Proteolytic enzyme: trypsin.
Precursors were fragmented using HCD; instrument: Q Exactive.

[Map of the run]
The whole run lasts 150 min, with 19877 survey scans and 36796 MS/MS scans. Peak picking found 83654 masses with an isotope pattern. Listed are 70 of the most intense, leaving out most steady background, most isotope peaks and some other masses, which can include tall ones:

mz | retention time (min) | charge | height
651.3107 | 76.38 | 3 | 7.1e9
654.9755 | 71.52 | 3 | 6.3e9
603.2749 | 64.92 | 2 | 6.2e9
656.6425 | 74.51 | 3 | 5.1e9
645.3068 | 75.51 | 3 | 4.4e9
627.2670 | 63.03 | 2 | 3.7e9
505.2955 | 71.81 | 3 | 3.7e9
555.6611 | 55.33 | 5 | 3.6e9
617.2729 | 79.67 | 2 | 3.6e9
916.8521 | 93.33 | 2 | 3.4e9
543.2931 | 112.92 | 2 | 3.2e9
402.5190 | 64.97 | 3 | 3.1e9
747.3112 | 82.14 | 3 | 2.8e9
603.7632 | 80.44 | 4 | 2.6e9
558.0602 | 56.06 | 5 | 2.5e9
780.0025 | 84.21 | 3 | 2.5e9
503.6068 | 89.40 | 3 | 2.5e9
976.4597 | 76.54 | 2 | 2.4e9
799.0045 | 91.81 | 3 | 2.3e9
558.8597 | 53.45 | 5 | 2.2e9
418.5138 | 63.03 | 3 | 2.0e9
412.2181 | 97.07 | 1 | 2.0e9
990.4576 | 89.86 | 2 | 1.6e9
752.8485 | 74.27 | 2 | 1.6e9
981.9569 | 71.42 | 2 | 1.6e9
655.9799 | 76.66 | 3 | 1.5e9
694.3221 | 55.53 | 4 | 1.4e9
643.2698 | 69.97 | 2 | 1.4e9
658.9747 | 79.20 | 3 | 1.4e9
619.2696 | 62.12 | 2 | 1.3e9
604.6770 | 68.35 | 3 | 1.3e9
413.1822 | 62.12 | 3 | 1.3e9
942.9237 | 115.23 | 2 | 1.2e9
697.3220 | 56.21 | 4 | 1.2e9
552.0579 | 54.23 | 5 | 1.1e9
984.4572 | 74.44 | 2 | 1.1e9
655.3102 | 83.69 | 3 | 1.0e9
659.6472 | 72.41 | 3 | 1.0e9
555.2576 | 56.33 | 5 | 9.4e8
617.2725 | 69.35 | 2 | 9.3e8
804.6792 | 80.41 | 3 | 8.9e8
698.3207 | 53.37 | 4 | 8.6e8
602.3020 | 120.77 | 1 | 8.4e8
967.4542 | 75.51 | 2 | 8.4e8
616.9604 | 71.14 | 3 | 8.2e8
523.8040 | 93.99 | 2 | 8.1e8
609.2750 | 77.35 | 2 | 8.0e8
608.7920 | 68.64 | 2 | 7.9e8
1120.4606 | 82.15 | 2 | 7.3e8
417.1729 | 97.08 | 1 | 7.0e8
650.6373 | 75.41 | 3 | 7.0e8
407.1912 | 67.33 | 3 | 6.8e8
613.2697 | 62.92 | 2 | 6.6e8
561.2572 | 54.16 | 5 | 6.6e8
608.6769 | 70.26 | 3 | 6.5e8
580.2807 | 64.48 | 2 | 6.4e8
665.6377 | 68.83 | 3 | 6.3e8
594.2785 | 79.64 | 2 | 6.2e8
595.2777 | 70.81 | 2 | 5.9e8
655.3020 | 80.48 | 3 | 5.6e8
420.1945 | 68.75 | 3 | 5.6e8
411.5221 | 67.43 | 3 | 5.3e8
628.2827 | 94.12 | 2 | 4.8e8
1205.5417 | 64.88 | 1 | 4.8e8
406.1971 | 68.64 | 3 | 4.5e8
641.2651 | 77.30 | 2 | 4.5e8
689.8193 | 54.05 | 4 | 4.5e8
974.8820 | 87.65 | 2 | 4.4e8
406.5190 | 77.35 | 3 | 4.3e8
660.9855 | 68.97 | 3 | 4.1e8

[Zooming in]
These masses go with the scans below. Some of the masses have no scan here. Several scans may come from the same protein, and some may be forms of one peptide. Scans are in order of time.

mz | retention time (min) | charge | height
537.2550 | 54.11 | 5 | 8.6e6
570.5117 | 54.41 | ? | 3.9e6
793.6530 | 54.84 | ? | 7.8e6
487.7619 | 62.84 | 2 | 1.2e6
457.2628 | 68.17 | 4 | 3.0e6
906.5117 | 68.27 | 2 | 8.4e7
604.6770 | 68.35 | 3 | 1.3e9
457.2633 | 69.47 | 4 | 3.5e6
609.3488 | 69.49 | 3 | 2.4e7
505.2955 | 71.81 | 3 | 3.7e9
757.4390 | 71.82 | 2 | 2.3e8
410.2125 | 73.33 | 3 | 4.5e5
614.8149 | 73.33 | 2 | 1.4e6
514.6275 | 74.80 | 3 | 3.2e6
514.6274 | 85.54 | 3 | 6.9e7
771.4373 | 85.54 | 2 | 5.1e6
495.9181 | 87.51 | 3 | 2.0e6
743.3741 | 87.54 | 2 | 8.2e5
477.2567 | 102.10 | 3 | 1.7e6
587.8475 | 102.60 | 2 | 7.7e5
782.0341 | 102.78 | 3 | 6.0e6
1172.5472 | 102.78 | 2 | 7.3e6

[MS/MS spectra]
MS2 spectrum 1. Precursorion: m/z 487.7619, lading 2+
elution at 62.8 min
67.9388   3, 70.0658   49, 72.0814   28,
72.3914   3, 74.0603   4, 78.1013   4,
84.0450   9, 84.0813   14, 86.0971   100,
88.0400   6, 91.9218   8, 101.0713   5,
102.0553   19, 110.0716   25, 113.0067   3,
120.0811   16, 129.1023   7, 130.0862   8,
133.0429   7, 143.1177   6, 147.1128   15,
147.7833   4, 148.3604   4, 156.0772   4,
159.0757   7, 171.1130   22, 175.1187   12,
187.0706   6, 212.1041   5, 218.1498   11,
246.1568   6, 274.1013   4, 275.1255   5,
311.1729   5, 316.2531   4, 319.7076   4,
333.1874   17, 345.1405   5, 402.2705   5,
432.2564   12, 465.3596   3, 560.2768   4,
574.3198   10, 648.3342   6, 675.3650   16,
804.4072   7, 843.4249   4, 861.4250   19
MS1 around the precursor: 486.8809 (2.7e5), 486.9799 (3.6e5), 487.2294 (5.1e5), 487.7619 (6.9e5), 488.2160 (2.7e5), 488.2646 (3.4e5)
Match: LGETGDALAK (99%)
Peaks accounted for: {"y1": 147.1128, "y2": 218.1498, "y4": 402.2705, "y6": 574.3198, "y7": 675.3650, "y8": 804.4072, "y9": 861.4250, "b2": 171.1130, "y1-H2O": 129.1023, "y1-NH3": 130.0862, "y9-H2O": 843.4249, "a2": 143.1177, "int(TG)": 159.0757, "int(GE)": 187.0706, "int(TGD)": 274.1013, "int(GETG)": 345.1405, "Imm-T": 74.0603, "Imm-E-H2O": 84.0450, "Imm-K-NH3": 84.0813, "Imm-L/I": 86.0971, "Imm-D": 88.0400, "Imm-E": 102.0553}

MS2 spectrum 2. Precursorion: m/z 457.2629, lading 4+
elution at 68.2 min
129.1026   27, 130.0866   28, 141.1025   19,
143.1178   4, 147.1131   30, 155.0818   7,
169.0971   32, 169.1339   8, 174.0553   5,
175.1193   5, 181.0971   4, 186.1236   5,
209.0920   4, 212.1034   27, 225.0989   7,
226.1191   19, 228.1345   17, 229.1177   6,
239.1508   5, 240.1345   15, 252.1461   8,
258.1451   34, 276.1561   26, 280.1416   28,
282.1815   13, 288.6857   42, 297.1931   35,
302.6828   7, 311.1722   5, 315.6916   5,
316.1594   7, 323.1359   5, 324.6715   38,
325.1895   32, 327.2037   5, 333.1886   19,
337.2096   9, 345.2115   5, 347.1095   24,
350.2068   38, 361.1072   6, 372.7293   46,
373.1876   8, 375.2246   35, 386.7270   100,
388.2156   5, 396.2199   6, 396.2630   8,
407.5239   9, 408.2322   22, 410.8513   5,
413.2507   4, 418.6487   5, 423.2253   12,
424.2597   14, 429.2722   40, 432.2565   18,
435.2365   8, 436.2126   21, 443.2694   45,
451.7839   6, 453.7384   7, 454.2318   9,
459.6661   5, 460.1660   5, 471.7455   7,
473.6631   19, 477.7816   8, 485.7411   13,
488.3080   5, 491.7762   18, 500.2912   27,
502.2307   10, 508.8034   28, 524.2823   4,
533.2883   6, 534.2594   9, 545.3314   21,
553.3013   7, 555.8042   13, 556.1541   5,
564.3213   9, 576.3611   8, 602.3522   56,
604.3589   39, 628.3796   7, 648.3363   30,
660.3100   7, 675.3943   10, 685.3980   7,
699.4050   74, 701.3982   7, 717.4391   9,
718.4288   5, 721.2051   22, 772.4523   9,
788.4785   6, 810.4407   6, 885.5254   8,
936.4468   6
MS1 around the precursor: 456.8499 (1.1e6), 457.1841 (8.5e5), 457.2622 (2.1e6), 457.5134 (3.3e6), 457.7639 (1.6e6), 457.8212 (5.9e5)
Match: HQK[Methyl]PVPALNQPGGIVEK (40%); alternatively none of these (60%)
Peaks accounted for: {"y1": 147.1131, "y2": 276.1561, "y3": 375.2246, "y4": 488.3080, "y5": 545.3314, "y6": 602.3522, "y7": 699.4050, "y7++": 350.2068, "b3": 408.2322, "b5": 604.3589, "b5++": 302.6828, "b7": 772.4523, "b7++": 386.7270, "b8": 885.5254, "b8++": 443.2694, "b9++": 500.2912, "b10++": 564.3213, "y1-H2O": 129.1026, "y1-NH3": 130.0866, "y2-H2O": 258.1451, "y8-NH3": 810.4407, "b9-NH3++": 491.7762, "b10-NH3++": 555.8042, "a5": 576.3611, "int(PA-CO)": 141.1025, "int(PG)": 155.0818, "int(PA)": 169.0971, "int(PGG)": 212.1034, "int(QP)": 226.1191, "int(LN)": 228.1345, "int(VE)": 229.1177, "int(PAL)": 282.1815, "int(PGGI)": 325.1895, "int(GGIV)": 327.2037, "int(PGGIV)": 424.2597, "int(PALNQ)": 524.2823, "int(PGGIVE)": 553.3013}

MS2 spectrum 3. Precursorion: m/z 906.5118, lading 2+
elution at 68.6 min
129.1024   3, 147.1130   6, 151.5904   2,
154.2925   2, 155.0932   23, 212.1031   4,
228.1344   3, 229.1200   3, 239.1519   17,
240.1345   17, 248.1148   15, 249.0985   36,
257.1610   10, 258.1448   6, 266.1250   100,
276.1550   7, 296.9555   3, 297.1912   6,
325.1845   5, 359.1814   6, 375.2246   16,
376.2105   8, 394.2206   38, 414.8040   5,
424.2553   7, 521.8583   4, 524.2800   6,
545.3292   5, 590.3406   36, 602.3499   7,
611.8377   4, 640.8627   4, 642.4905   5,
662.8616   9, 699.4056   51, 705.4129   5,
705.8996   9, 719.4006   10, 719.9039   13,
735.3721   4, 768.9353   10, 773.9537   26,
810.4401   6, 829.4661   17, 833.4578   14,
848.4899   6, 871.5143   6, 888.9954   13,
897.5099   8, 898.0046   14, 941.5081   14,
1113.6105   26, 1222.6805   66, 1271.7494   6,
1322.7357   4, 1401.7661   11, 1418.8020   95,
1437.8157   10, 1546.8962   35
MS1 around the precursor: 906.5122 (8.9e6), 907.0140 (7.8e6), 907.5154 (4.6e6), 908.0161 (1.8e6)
Match: HQKPVPALNQPGGIVEK (99%)
Peaks accounted for: {"y1": 147.1130, "y2": 276.1550, "y3": 375.2246, "y5": 545.3292, "y6": 602.3499, "y7": 699.4056, "y9": 941.5081, "y12": 1222.6805, "y12++": 611.8377, "y14": 1418.8020, "y15": 1546.8962, "y15++": 773.9537, "b2": 266.1250, "b3": 394.2206, "b5": 590.3406, "b8": 871.5143, "b10": 1113.6105, "b13++": 662.8616, "b14++": 719.4006, "b15++": 768.9353, "b16++": 833.4578, "y1-H2O": 129.1024, "y2-H2O": 258.1448, "y8-NH3": 810.4401, "y14-NH3": 1401.7661, "y16-NH3++": 829.4661, "b2-H2O": 248.1148, "b2-NH3": 249.0985, "b3-H2O": 376.2105, "precursor-H2O++": 897.5099, "precursor-NH3++": 898.0046, "int(PGG)": 212.1031, "int(LN)": 228.1344, "int(VE)": 229.1200, "int(QK)": 257.1610, "int(PGGI)": 325.1845, "int(PGGIV)": 424.2553, "int(PALNQ)": 524.2800, "b14++ isotope": 719.9039}

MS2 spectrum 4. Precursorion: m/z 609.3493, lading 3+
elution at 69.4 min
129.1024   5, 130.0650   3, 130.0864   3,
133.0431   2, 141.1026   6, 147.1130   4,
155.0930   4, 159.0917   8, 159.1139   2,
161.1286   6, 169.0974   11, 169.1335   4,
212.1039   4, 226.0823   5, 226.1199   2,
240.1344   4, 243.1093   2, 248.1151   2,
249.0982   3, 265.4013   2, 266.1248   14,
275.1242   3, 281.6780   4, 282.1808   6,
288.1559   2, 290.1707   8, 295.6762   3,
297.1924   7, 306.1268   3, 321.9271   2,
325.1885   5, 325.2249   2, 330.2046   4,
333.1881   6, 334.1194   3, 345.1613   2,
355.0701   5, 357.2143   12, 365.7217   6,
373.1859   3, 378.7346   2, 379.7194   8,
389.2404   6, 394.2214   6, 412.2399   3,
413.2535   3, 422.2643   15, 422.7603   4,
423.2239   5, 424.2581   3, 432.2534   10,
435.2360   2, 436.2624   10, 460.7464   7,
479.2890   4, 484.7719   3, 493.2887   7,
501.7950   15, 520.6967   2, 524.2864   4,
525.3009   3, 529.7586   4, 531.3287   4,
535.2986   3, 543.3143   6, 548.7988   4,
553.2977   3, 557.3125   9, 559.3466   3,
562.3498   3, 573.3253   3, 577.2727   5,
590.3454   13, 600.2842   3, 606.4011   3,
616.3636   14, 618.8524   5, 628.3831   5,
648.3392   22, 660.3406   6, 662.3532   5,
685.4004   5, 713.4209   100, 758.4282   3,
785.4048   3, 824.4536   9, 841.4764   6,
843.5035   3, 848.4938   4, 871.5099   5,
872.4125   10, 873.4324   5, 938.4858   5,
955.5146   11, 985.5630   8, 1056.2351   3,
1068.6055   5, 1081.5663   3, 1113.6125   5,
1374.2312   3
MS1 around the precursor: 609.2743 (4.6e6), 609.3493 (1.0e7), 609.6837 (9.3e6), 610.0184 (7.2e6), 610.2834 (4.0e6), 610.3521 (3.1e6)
Relative to scan 3, the neutral mass is about 14.02 Da heavier. Shared peaks include scan 3's b2, b3, b5, b8, b10 and y1. Moved by the same mass: scan 3's y2 to 290.1707, y3 to 389.2404, y5 to 559.3466, y6 to 616.3636, y7 to 713.4209.
Match: HQKPVPALNQPGGIVE[Methyl]K (90%)
Peaks accounted for: {"y1": 147.1130, "y2": 290.1707, "y3": 389.2404, "y5": 559.3466, "y6": 616.3636, "y7": 713.4209, "y7++": 357.2143, "y8": 841.4764, "y9": 955.5146, "y10": 1068.6055, "y12++": 618.8524, "b2": 266.1248, "b3": 394.2214, "b5": 590.3454, "b5++": 295.6762, "b7": 758.4282, "b7++": 379.7194, "b8": 871.5099, "b8++": 436.2624, "b9": 985.5630, "b9++": 493.2887, "b10": 1113.6125, "b10++": 557.3125, "y1-H2O": 129.1024, "y1-NH3": 130.0864, "y8-NH3": 824.4536, "y8-H2O++": 412.2399, "y9-NH3": 938.4858, "b2-H2O": 248.1151, "b2-NH3": 249.0982, "b5-NH3": 573.3253, "b9-NH3++": 484.7719, "b10-NH3++": 548.7988, "a5": 562.3498, "int(PA-CO)": 141.1026, "int(PA)": 169.0974, "int(PGG)": 212.1039, "int(QP)": 226.1199, "int(NQ)": 243.1093, "int(PAL)": 282.1808, "int(PGGI)": 325.1885, "int(KPV)": 325.2249, "int(PGGIV)": 424.2581, "int(PALNQ)": 524.2864}

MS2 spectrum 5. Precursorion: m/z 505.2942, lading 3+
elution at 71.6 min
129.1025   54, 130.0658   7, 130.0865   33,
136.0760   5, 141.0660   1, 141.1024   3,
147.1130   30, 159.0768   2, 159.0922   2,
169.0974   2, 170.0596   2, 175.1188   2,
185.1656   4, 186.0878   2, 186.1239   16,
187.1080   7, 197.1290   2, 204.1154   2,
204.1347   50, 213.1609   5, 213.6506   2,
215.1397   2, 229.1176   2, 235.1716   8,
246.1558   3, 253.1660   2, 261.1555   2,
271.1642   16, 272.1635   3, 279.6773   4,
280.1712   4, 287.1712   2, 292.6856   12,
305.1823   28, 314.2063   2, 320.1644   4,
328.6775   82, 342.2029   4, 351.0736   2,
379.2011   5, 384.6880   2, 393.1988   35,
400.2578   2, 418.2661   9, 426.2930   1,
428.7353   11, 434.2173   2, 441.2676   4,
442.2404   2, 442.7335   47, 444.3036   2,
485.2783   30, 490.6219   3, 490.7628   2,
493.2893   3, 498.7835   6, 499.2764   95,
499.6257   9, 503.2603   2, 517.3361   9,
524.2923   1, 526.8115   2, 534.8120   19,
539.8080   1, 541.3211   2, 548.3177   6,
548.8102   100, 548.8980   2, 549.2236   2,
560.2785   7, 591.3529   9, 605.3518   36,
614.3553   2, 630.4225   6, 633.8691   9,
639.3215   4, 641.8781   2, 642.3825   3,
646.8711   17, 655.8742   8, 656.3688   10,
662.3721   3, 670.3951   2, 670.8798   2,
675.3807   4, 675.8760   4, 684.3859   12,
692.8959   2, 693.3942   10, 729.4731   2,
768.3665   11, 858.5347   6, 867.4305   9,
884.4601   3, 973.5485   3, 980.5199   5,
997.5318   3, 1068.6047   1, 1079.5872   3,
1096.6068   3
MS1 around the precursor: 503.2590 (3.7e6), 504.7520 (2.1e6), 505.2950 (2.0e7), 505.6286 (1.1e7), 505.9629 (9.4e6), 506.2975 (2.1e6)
Match: IRRDDEVIVLTGK (99%)
Peaks accounted for: {"y1": 147.1130, "y2": 204.1347, "y3": 305.1823, "y4": 418.2661, "y5": 517.3361, "y6": 630.4225, "y8": 858.5347, "y9": 973.5485, "b3": 426.2930, "b3++": 213.6506, "b4": 541.3211, "b4++": 271.1642, "b5++": 328.6775, "b6++": 393.1988, "b7": 884.4601, "b7++": 442.7335, "b8++": 499.2764, "b9": 1096.6068, "b9++": 548.8102, "b10++": 605.3518, "b11++": 655.8742, "b12++": 684.3859, "y1-H2O": 129.1025, "y1-NH3": 130.0865, "y2-H2O": 186.1239, "y2-NH3": 187.1080, "y3-H2O": 287.1712, "y4-H2O": 400.2578, "b2-NH3": 253.1660, "b4-NH3": 524.2923, "b5-NH3": 639.3215, "b5-NH3++": 320.1644, "b6-NH3": 768.3665, "b6-NH3++": 384.6880, "b7-NH3": 867.4305, "b7-NH3++": 434.2173, "b8-NH3": 980.5199, "b8-NH3++": 490.7628, "b9-NH3": 1079.5872, "b9-H2O++": 539.8080, "b11-H2O++": 646.8711, "b12-H2O++": 675.3807, "b12-NH3++": 675.8760, "int(TG-H2O)": 141.0660, "int(TG)": 159.0768, "int(VI-CO)": 185.1656, "int(LT-H2O)": 197.1290, "int(VI)": 213.1609, "int(LT)": 215.1397, "int(EV)": 229.1176, "int(VLT)": 314.2063, "int(EVI)": 342.2029}

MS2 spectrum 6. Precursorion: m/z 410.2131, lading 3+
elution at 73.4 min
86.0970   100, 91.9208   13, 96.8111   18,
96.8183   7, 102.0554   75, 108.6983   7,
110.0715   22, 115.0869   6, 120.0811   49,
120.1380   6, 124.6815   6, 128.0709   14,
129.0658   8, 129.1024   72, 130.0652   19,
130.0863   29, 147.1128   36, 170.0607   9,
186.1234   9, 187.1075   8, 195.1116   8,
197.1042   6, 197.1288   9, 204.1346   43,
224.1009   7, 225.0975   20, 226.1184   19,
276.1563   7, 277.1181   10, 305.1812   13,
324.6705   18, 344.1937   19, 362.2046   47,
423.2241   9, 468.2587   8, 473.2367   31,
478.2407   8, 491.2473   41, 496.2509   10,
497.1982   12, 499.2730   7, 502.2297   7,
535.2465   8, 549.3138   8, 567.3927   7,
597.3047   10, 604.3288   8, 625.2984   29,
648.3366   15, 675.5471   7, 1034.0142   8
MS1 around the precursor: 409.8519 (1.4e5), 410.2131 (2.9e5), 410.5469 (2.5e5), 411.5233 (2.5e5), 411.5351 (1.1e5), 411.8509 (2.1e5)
Match: KYGFEIEGTGK (99%)
Peaks accounted for: {"y1": 147.1128, "y2": 204.1346, "y3": 305.1812, "y4": 362.2046, "y5": 491.2473, "y6": 604.3288, "b4": 496.2509, "b5": 625.2984, "y1-H2O": 129.1024, "y1-NH3": 130.0863, "y2-H2O": 186.1234, "y2-NH3": 187.1075, "y4-H2O": 344.1937, "y5-H2O": 473.2367, "b4-H2O": 478.2407, "a4": 468.2587, "a5": 597.3047, "int(FE)": 277.1181, "Imm-L/I": 86.0970, "Imm-E": 102.0554, "Imm-F": 120.0811}

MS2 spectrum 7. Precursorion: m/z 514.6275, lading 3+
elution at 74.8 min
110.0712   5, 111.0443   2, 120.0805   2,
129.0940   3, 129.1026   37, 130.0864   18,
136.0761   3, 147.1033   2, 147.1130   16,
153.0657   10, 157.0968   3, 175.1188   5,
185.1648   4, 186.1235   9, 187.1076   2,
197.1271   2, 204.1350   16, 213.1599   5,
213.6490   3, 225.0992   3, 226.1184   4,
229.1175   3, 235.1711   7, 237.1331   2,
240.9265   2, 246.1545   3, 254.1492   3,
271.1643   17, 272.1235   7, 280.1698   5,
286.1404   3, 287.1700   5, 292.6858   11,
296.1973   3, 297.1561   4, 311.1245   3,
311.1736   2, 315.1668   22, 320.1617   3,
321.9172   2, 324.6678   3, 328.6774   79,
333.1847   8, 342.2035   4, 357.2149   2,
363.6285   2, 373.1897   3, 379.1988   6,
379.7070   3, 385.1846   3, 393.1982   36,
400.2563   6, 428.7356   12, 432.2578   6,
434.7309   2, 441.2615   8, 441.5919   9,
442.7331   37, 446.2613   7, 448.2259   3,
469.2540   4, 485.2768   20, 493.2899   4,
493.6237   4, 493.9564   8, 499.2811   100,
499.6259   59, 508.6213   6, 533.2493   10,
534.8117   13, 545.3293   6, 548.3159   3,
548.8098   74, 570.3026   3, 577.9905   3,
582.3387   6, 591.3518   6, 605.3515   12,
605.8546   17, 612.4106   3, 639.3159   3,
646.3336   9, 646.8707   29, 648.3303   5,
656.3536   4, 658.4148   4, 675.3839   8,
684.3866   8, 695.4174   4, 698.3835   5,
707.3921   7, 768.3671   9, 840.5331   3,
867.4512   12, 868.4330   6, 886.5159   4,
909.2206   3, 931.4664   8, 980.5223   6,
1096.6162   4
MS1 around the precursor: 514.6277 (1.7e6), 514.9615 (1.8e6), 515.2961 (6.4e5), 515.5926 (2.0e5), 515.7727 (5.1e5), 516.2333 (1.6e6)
Relative to scan 5, this peptide measures about 28.00 Da heavier. The peaks in common include that scan's b5++, b6++, b7++, b9, b9++, b10++, y1 and y2. Moved by the same mass, divided by the ion's charge: scan 5's b12++ to 698.3835, y4 to 446.2613, y5 to 545.3293, y6 to 658.4148.
Match: IRRDDEVIVLT[Formyl]GK (90%)
Peaks accounted for: {"y1": 147.1130, "y2": 204.1350, "y4": 446.2613, "y5": 545.3293, "y6": 658.4148, "b3++": 213.6490, "b4++": 271.1643, "b5": 656.3536, "b5++": 328.6774, "b6++": 393.1982, "b7++": 442.7331, "b9": 1096.6162, "b9++": 548.8098, "b10++": 605.3515, "b12++": 698.3835, "y1-H2O": 129.1026, "y1-NH3": 130.0864, "y2-H2O": 186.1235, "y2-NH3": 187.1076, "y3-H2O": 315.1668, "b5-NH3": 639.3159, "b5-NH3++": 320.1617, "b6-NH3": 768.3671, "b8-NH3": 980.5223, "precursor-H2O+++": 508.6213, "int(VI-CO)": 185.1648, "int(VI)": 213.1599, "int(EV)": 229.1175, "int(EVI)": 342.2035, "b10++ isotope": 605.8546}

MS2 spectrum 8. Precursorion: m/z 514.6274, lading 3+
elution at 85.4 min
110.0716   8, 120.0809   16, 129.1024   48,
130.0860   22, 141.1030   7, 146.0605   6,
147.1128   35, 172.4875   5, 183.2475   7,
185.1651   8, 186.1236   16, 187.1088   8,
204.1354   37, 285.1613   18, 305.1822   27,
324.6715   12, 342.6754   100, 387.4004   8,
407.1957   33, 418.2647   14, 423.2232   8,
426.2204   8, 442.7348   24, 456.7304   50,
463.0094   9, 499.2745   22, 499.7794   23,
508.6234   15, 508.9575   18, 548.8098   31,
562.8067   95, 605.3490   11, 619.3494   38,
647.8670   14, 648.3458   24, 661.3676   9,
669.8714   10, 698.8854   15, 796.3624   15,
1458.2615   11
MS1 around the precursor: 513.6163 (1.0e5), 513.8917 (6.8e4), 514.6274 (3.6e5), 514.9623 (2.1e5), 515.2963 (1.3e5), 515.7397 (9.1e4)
Relative to scan 5, the neutral mass is about 28.00 Da heavier. Shared peaks include that scan's y1, y2, y3 and y4. Shifted by that mass, divided by the ion's charge: scan 5's b4++ to 285.1613, b5++ to 342.6754, b6++ to 407.1957, b7++ to 456.7304, b9++ to 562.8067.
Match: [Formyl]-IRRDDEVIVLTGK (75%); alternatively none of these (25%)
Peaks accounted for: {"y1": 147.1128, "y2": 204.1354, "y3": 305.1822, "y4": 418.2647, "b4++": 285.1613, "b5++": 342.6754, "b6++": 407.1957, "b7++": 456.7304, "b9++": 562.8067, "b10++": 619.3494, "b11++": 669.8714, "y1-H2O": 129.1024, "y1-NH3": 130.0860, "y2-H2O": 186.1236, "y2-NH3": 187.1088, "b6-NH3": 796.3624, "precursor-H2O+++": 508.6234, "precursor-H2O+++ isotope": 508.9575}

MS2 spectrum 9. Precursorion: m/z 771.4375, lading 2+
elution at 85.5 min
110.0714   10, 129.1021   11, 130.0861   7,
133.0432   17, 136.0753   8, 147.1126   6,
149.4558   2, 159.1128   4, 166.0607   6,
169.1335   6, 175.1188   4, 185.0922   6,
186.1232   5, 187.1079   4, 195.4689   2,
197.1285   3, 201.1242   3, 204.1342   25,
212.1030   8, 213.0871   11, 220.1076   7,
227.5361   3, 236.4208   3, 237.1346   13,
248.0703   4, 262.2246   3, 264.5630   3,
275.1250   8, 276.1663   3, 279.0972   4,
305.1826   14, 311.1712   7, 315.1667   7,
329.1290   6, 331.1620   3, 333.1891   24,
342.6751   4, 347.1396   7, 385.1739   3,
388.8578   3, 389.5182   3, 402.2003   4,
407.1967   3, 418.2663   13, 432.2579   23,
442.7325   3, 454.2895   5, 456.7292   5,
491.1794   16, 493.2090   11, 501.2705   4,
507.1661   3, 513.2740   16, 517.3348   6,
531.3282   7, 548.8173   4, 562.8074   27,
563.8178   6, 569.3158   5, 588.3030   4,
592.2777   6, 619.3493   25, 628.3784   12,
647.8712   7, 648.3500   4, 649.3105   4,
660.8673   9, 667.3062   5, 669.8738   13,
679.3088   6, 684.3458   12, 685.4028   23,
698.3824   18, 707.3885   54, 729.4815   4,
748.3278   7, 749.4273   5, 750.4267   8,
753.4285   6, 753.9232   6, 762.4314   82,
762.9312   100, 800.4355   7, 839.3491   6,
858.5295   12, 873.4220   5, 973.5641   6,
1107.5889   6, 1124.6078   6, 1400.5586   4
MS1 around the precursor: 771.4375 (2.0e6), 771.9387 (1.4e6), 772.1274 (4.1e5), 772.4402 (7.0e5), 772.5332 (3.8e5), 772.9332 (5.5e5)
The same neutral mass as scan 7, at another charge, but 11 min later. A modification may sit on another residue here, which would move the fragments between the two sites. Recurring here: scan 7's b12++, y1 and y2.
Match: [Formyl]-IRRDDEVIVLTGK (85%); alternatively none of these (15%)
Peaks accounted for: {"y1": 147.1126, "y2": 204.1342, "y3": 305.1826, "y4": 418.2663, "y5": 517.3348, "y7": 729.4815, "y8": 858.5295, "y9": 973.5641, "b3": 454.2895, "b4": 569.3158, "b5": 684.3458, "b6++": 407.1967, "b7++": 456.7292, "b8++": 513.2740, "b9": 1124.6078, "b9++": 562.8074, "b10++": 619.3493, "b11++": 669.8738, "b12++": 698.3824, "y1-H2O": 129.1021, "y1-NH3": 130.0861, "y2-H2O": 186.1232, "y2-NH3": 187.1079, "b9-NH3": 1107.5889, "b11-H2O++": 660.8673, "precursor-H2O++": 762.4314, "precursor-H2O++ isotope": 762.9312}

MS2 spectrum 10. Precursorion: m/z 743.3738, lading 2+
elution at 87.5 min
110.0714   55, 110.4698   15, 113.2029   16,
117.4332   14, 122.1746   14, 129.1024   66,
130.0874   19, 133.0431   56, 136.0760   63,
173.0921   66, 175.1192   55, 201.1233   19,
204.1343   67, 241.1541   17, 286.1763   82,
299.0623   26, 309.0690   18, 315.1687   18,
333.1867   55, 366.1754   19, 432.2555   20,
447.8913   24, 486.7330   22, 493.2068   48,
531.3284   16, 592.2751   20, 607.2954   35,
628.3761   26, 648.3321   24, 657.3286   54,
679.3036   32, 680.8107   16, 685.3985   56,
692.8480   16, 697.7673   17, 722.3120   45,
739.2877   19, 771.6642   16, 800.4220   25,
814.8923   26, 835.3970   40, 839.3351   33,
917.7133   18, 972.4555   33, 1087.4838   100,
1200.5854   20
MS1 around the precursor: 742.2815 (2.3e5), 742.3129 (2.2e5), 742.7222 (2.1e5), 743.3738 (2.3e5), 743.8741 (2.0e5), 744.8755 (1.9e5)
Match: TALVT[Formyl]HLDTMAER (90%)
Peaks accounted for: {"y1": 175.1192, "y6": 722.3120, "y7": 835.3970, "y8": 972.4555, "y8++": 486.7330, "y11++": 657.3286, "y12++": 692.8480, "b2": 173.0921, "b3": 286.1763, "y10-NH3++": 592.2751, "int(VT[Formyl]H)": 366.1754, "Imm-H": 110.0714}

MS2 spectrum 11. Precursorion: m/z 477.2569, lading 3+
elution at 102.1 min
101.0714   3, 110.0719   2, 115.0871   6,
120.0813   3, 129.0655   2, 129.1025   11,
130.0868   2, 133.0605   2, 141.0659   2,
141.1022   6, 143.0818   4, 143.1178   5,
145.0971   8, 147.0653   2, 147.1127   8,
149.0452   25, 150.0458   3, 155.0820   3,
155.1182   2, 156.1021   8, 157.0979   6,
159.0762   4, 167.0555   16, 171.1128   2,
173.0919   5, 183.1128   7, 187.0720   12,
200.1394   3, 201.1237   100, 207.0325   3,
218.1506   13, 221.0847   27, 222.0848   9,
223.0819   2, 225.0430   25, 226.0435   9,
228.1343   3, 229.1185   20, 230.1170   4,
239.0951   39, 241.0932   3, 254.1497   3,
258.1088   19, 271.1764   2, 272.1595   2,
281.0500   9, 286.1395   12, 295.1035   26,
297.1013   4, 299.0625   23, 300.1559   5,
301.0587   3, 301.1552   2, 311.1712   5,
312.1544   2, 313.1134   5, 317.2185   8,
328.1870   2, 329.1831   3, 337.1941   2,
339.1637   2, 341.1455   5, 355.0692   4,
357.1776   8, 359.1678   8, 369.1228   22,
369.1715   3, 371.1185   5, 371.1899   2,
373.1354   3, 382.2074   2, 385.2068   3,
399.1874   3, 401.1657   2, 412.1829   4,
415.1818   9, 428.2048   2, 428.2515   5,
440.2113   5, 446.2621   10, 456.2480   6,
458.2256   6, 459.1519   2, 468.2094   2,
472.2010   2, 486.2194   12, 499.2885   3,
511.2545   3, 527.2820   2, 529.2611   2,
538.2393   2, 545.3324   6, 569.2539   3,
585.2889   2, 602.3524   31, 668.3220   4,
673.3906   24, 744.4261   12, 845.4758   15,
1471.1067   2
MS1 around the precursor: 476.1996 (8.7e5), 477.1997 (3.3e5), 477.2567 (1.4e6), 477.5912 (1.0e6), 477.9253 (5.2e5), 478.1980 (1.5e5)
Match: no confident match

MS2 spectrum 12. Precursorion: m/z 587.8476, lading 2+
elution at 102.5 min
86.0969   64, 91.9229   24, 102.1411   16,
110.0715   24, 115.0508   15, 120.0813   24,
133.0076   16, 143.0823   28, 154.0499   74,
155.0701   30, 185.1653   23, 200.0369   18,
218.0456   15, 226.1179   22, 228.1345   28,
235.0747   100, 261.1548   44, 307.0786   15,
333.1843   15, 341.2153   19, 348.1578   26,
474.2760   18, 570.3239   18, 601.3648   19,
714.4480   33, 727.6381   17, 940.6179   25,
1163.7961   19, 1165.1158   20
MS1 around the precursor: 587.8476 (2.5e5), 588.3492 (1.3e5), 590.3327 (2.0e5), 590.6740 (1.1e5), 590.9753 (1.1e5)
Match: SM[Oxidation]LLLNLLNK (99%)
Peaks accounted for: {"y2": 261.1548, "y5": 601.3648, "y6": 714.4480, "y8": 940.6179, "b2": 235.0747, "b3": 348.1578, "int(LLN)": 341.2153, "Imm-L/I": 86.0969}

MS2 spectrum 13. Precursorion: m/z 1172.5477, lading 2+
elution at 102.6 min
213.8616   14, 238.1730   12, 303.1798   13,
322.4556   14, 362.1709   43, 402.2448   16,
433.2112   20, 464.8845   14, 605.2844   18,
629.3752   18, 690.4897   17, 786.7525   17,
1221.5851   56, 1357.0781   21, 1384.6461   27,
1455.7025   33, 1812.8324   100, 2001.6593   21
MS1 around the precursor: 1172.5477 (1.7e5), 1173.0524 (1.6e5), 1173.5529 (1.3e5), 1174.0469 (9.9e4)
Match: unassigned

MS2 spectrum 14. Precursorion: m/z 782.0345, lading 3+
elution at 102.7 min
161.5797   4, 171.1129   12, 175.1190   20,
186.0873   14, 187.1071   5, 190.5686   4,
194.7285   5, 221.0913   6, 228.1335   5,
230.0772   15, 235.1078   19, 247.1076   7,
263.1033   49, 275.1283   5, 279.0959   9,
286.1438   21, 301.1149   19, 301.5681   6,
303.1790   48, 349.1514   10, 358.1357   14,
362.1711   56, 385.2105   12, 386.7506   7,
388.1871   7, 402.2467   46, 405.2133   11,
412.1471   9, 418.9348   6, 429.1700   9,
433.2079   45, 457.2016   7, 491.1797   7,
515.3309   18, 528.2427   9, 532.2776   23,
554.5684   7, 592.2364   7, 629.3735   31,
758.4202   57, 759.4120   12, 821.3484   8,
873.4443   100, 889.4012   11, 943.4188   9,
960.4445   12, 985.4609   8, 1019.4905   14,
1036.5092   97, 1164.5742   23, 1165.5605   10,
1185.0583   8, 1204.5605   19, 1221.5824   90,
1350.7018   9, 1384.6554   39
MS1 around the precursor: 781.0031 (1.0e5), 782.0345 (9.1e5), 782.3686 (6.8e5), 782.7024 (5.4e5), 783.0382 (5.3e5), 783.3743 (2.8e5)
Match: unassigned

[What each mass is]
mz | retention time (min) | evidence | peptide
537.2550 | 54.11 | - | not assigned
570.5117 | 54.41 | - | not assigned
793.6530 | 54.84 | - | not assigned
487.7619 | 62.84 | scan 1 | LGETGDALAK
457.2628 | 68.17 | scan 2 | HQK[Methyl]PVPALNQPGGIVEK (only a guess)
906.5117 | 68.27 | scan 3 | HQKPVPALNQPGGIVEK
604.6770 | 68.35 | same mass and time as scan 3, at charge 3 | HQKPVPALNQPGGIVEK
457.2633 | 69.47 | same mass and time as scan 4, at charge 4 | HQKPVPALNQPGGIVE[Methyl]K
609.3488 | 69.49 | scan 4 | HQKPVPALNQPGGIVE[Methyl]K
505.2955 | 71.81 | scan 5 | IRRDDEVIVLTGK
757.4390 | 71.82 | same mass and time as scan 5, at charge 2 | IRRDDEVIVLTGK
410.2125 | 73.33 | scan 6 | KYGFEIEGTGK
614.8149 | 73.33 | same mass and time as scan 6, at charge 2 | KYGFEIEGTGK
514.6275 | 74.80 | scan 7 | IRRDDEVIVLT[Formyl]GK
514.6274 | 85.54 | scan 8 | [Formyl]-IRRDDEVIVLTGK (uncertain)
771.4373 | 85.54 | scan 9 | [Formyl]-IRRDDEVIVLTGK
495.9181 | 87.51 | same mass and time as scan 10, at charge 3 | TALVT[Formyl]HLDTMAER
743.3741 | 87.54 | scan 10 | TALVT[Formyl]HLDTMAER
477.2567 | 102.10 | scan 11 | not assigned
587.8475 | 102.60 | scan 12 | SM[Oxidation]LLLNLLNK
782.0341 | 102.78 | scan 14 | not assigned
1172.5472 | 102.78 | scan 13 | not assigned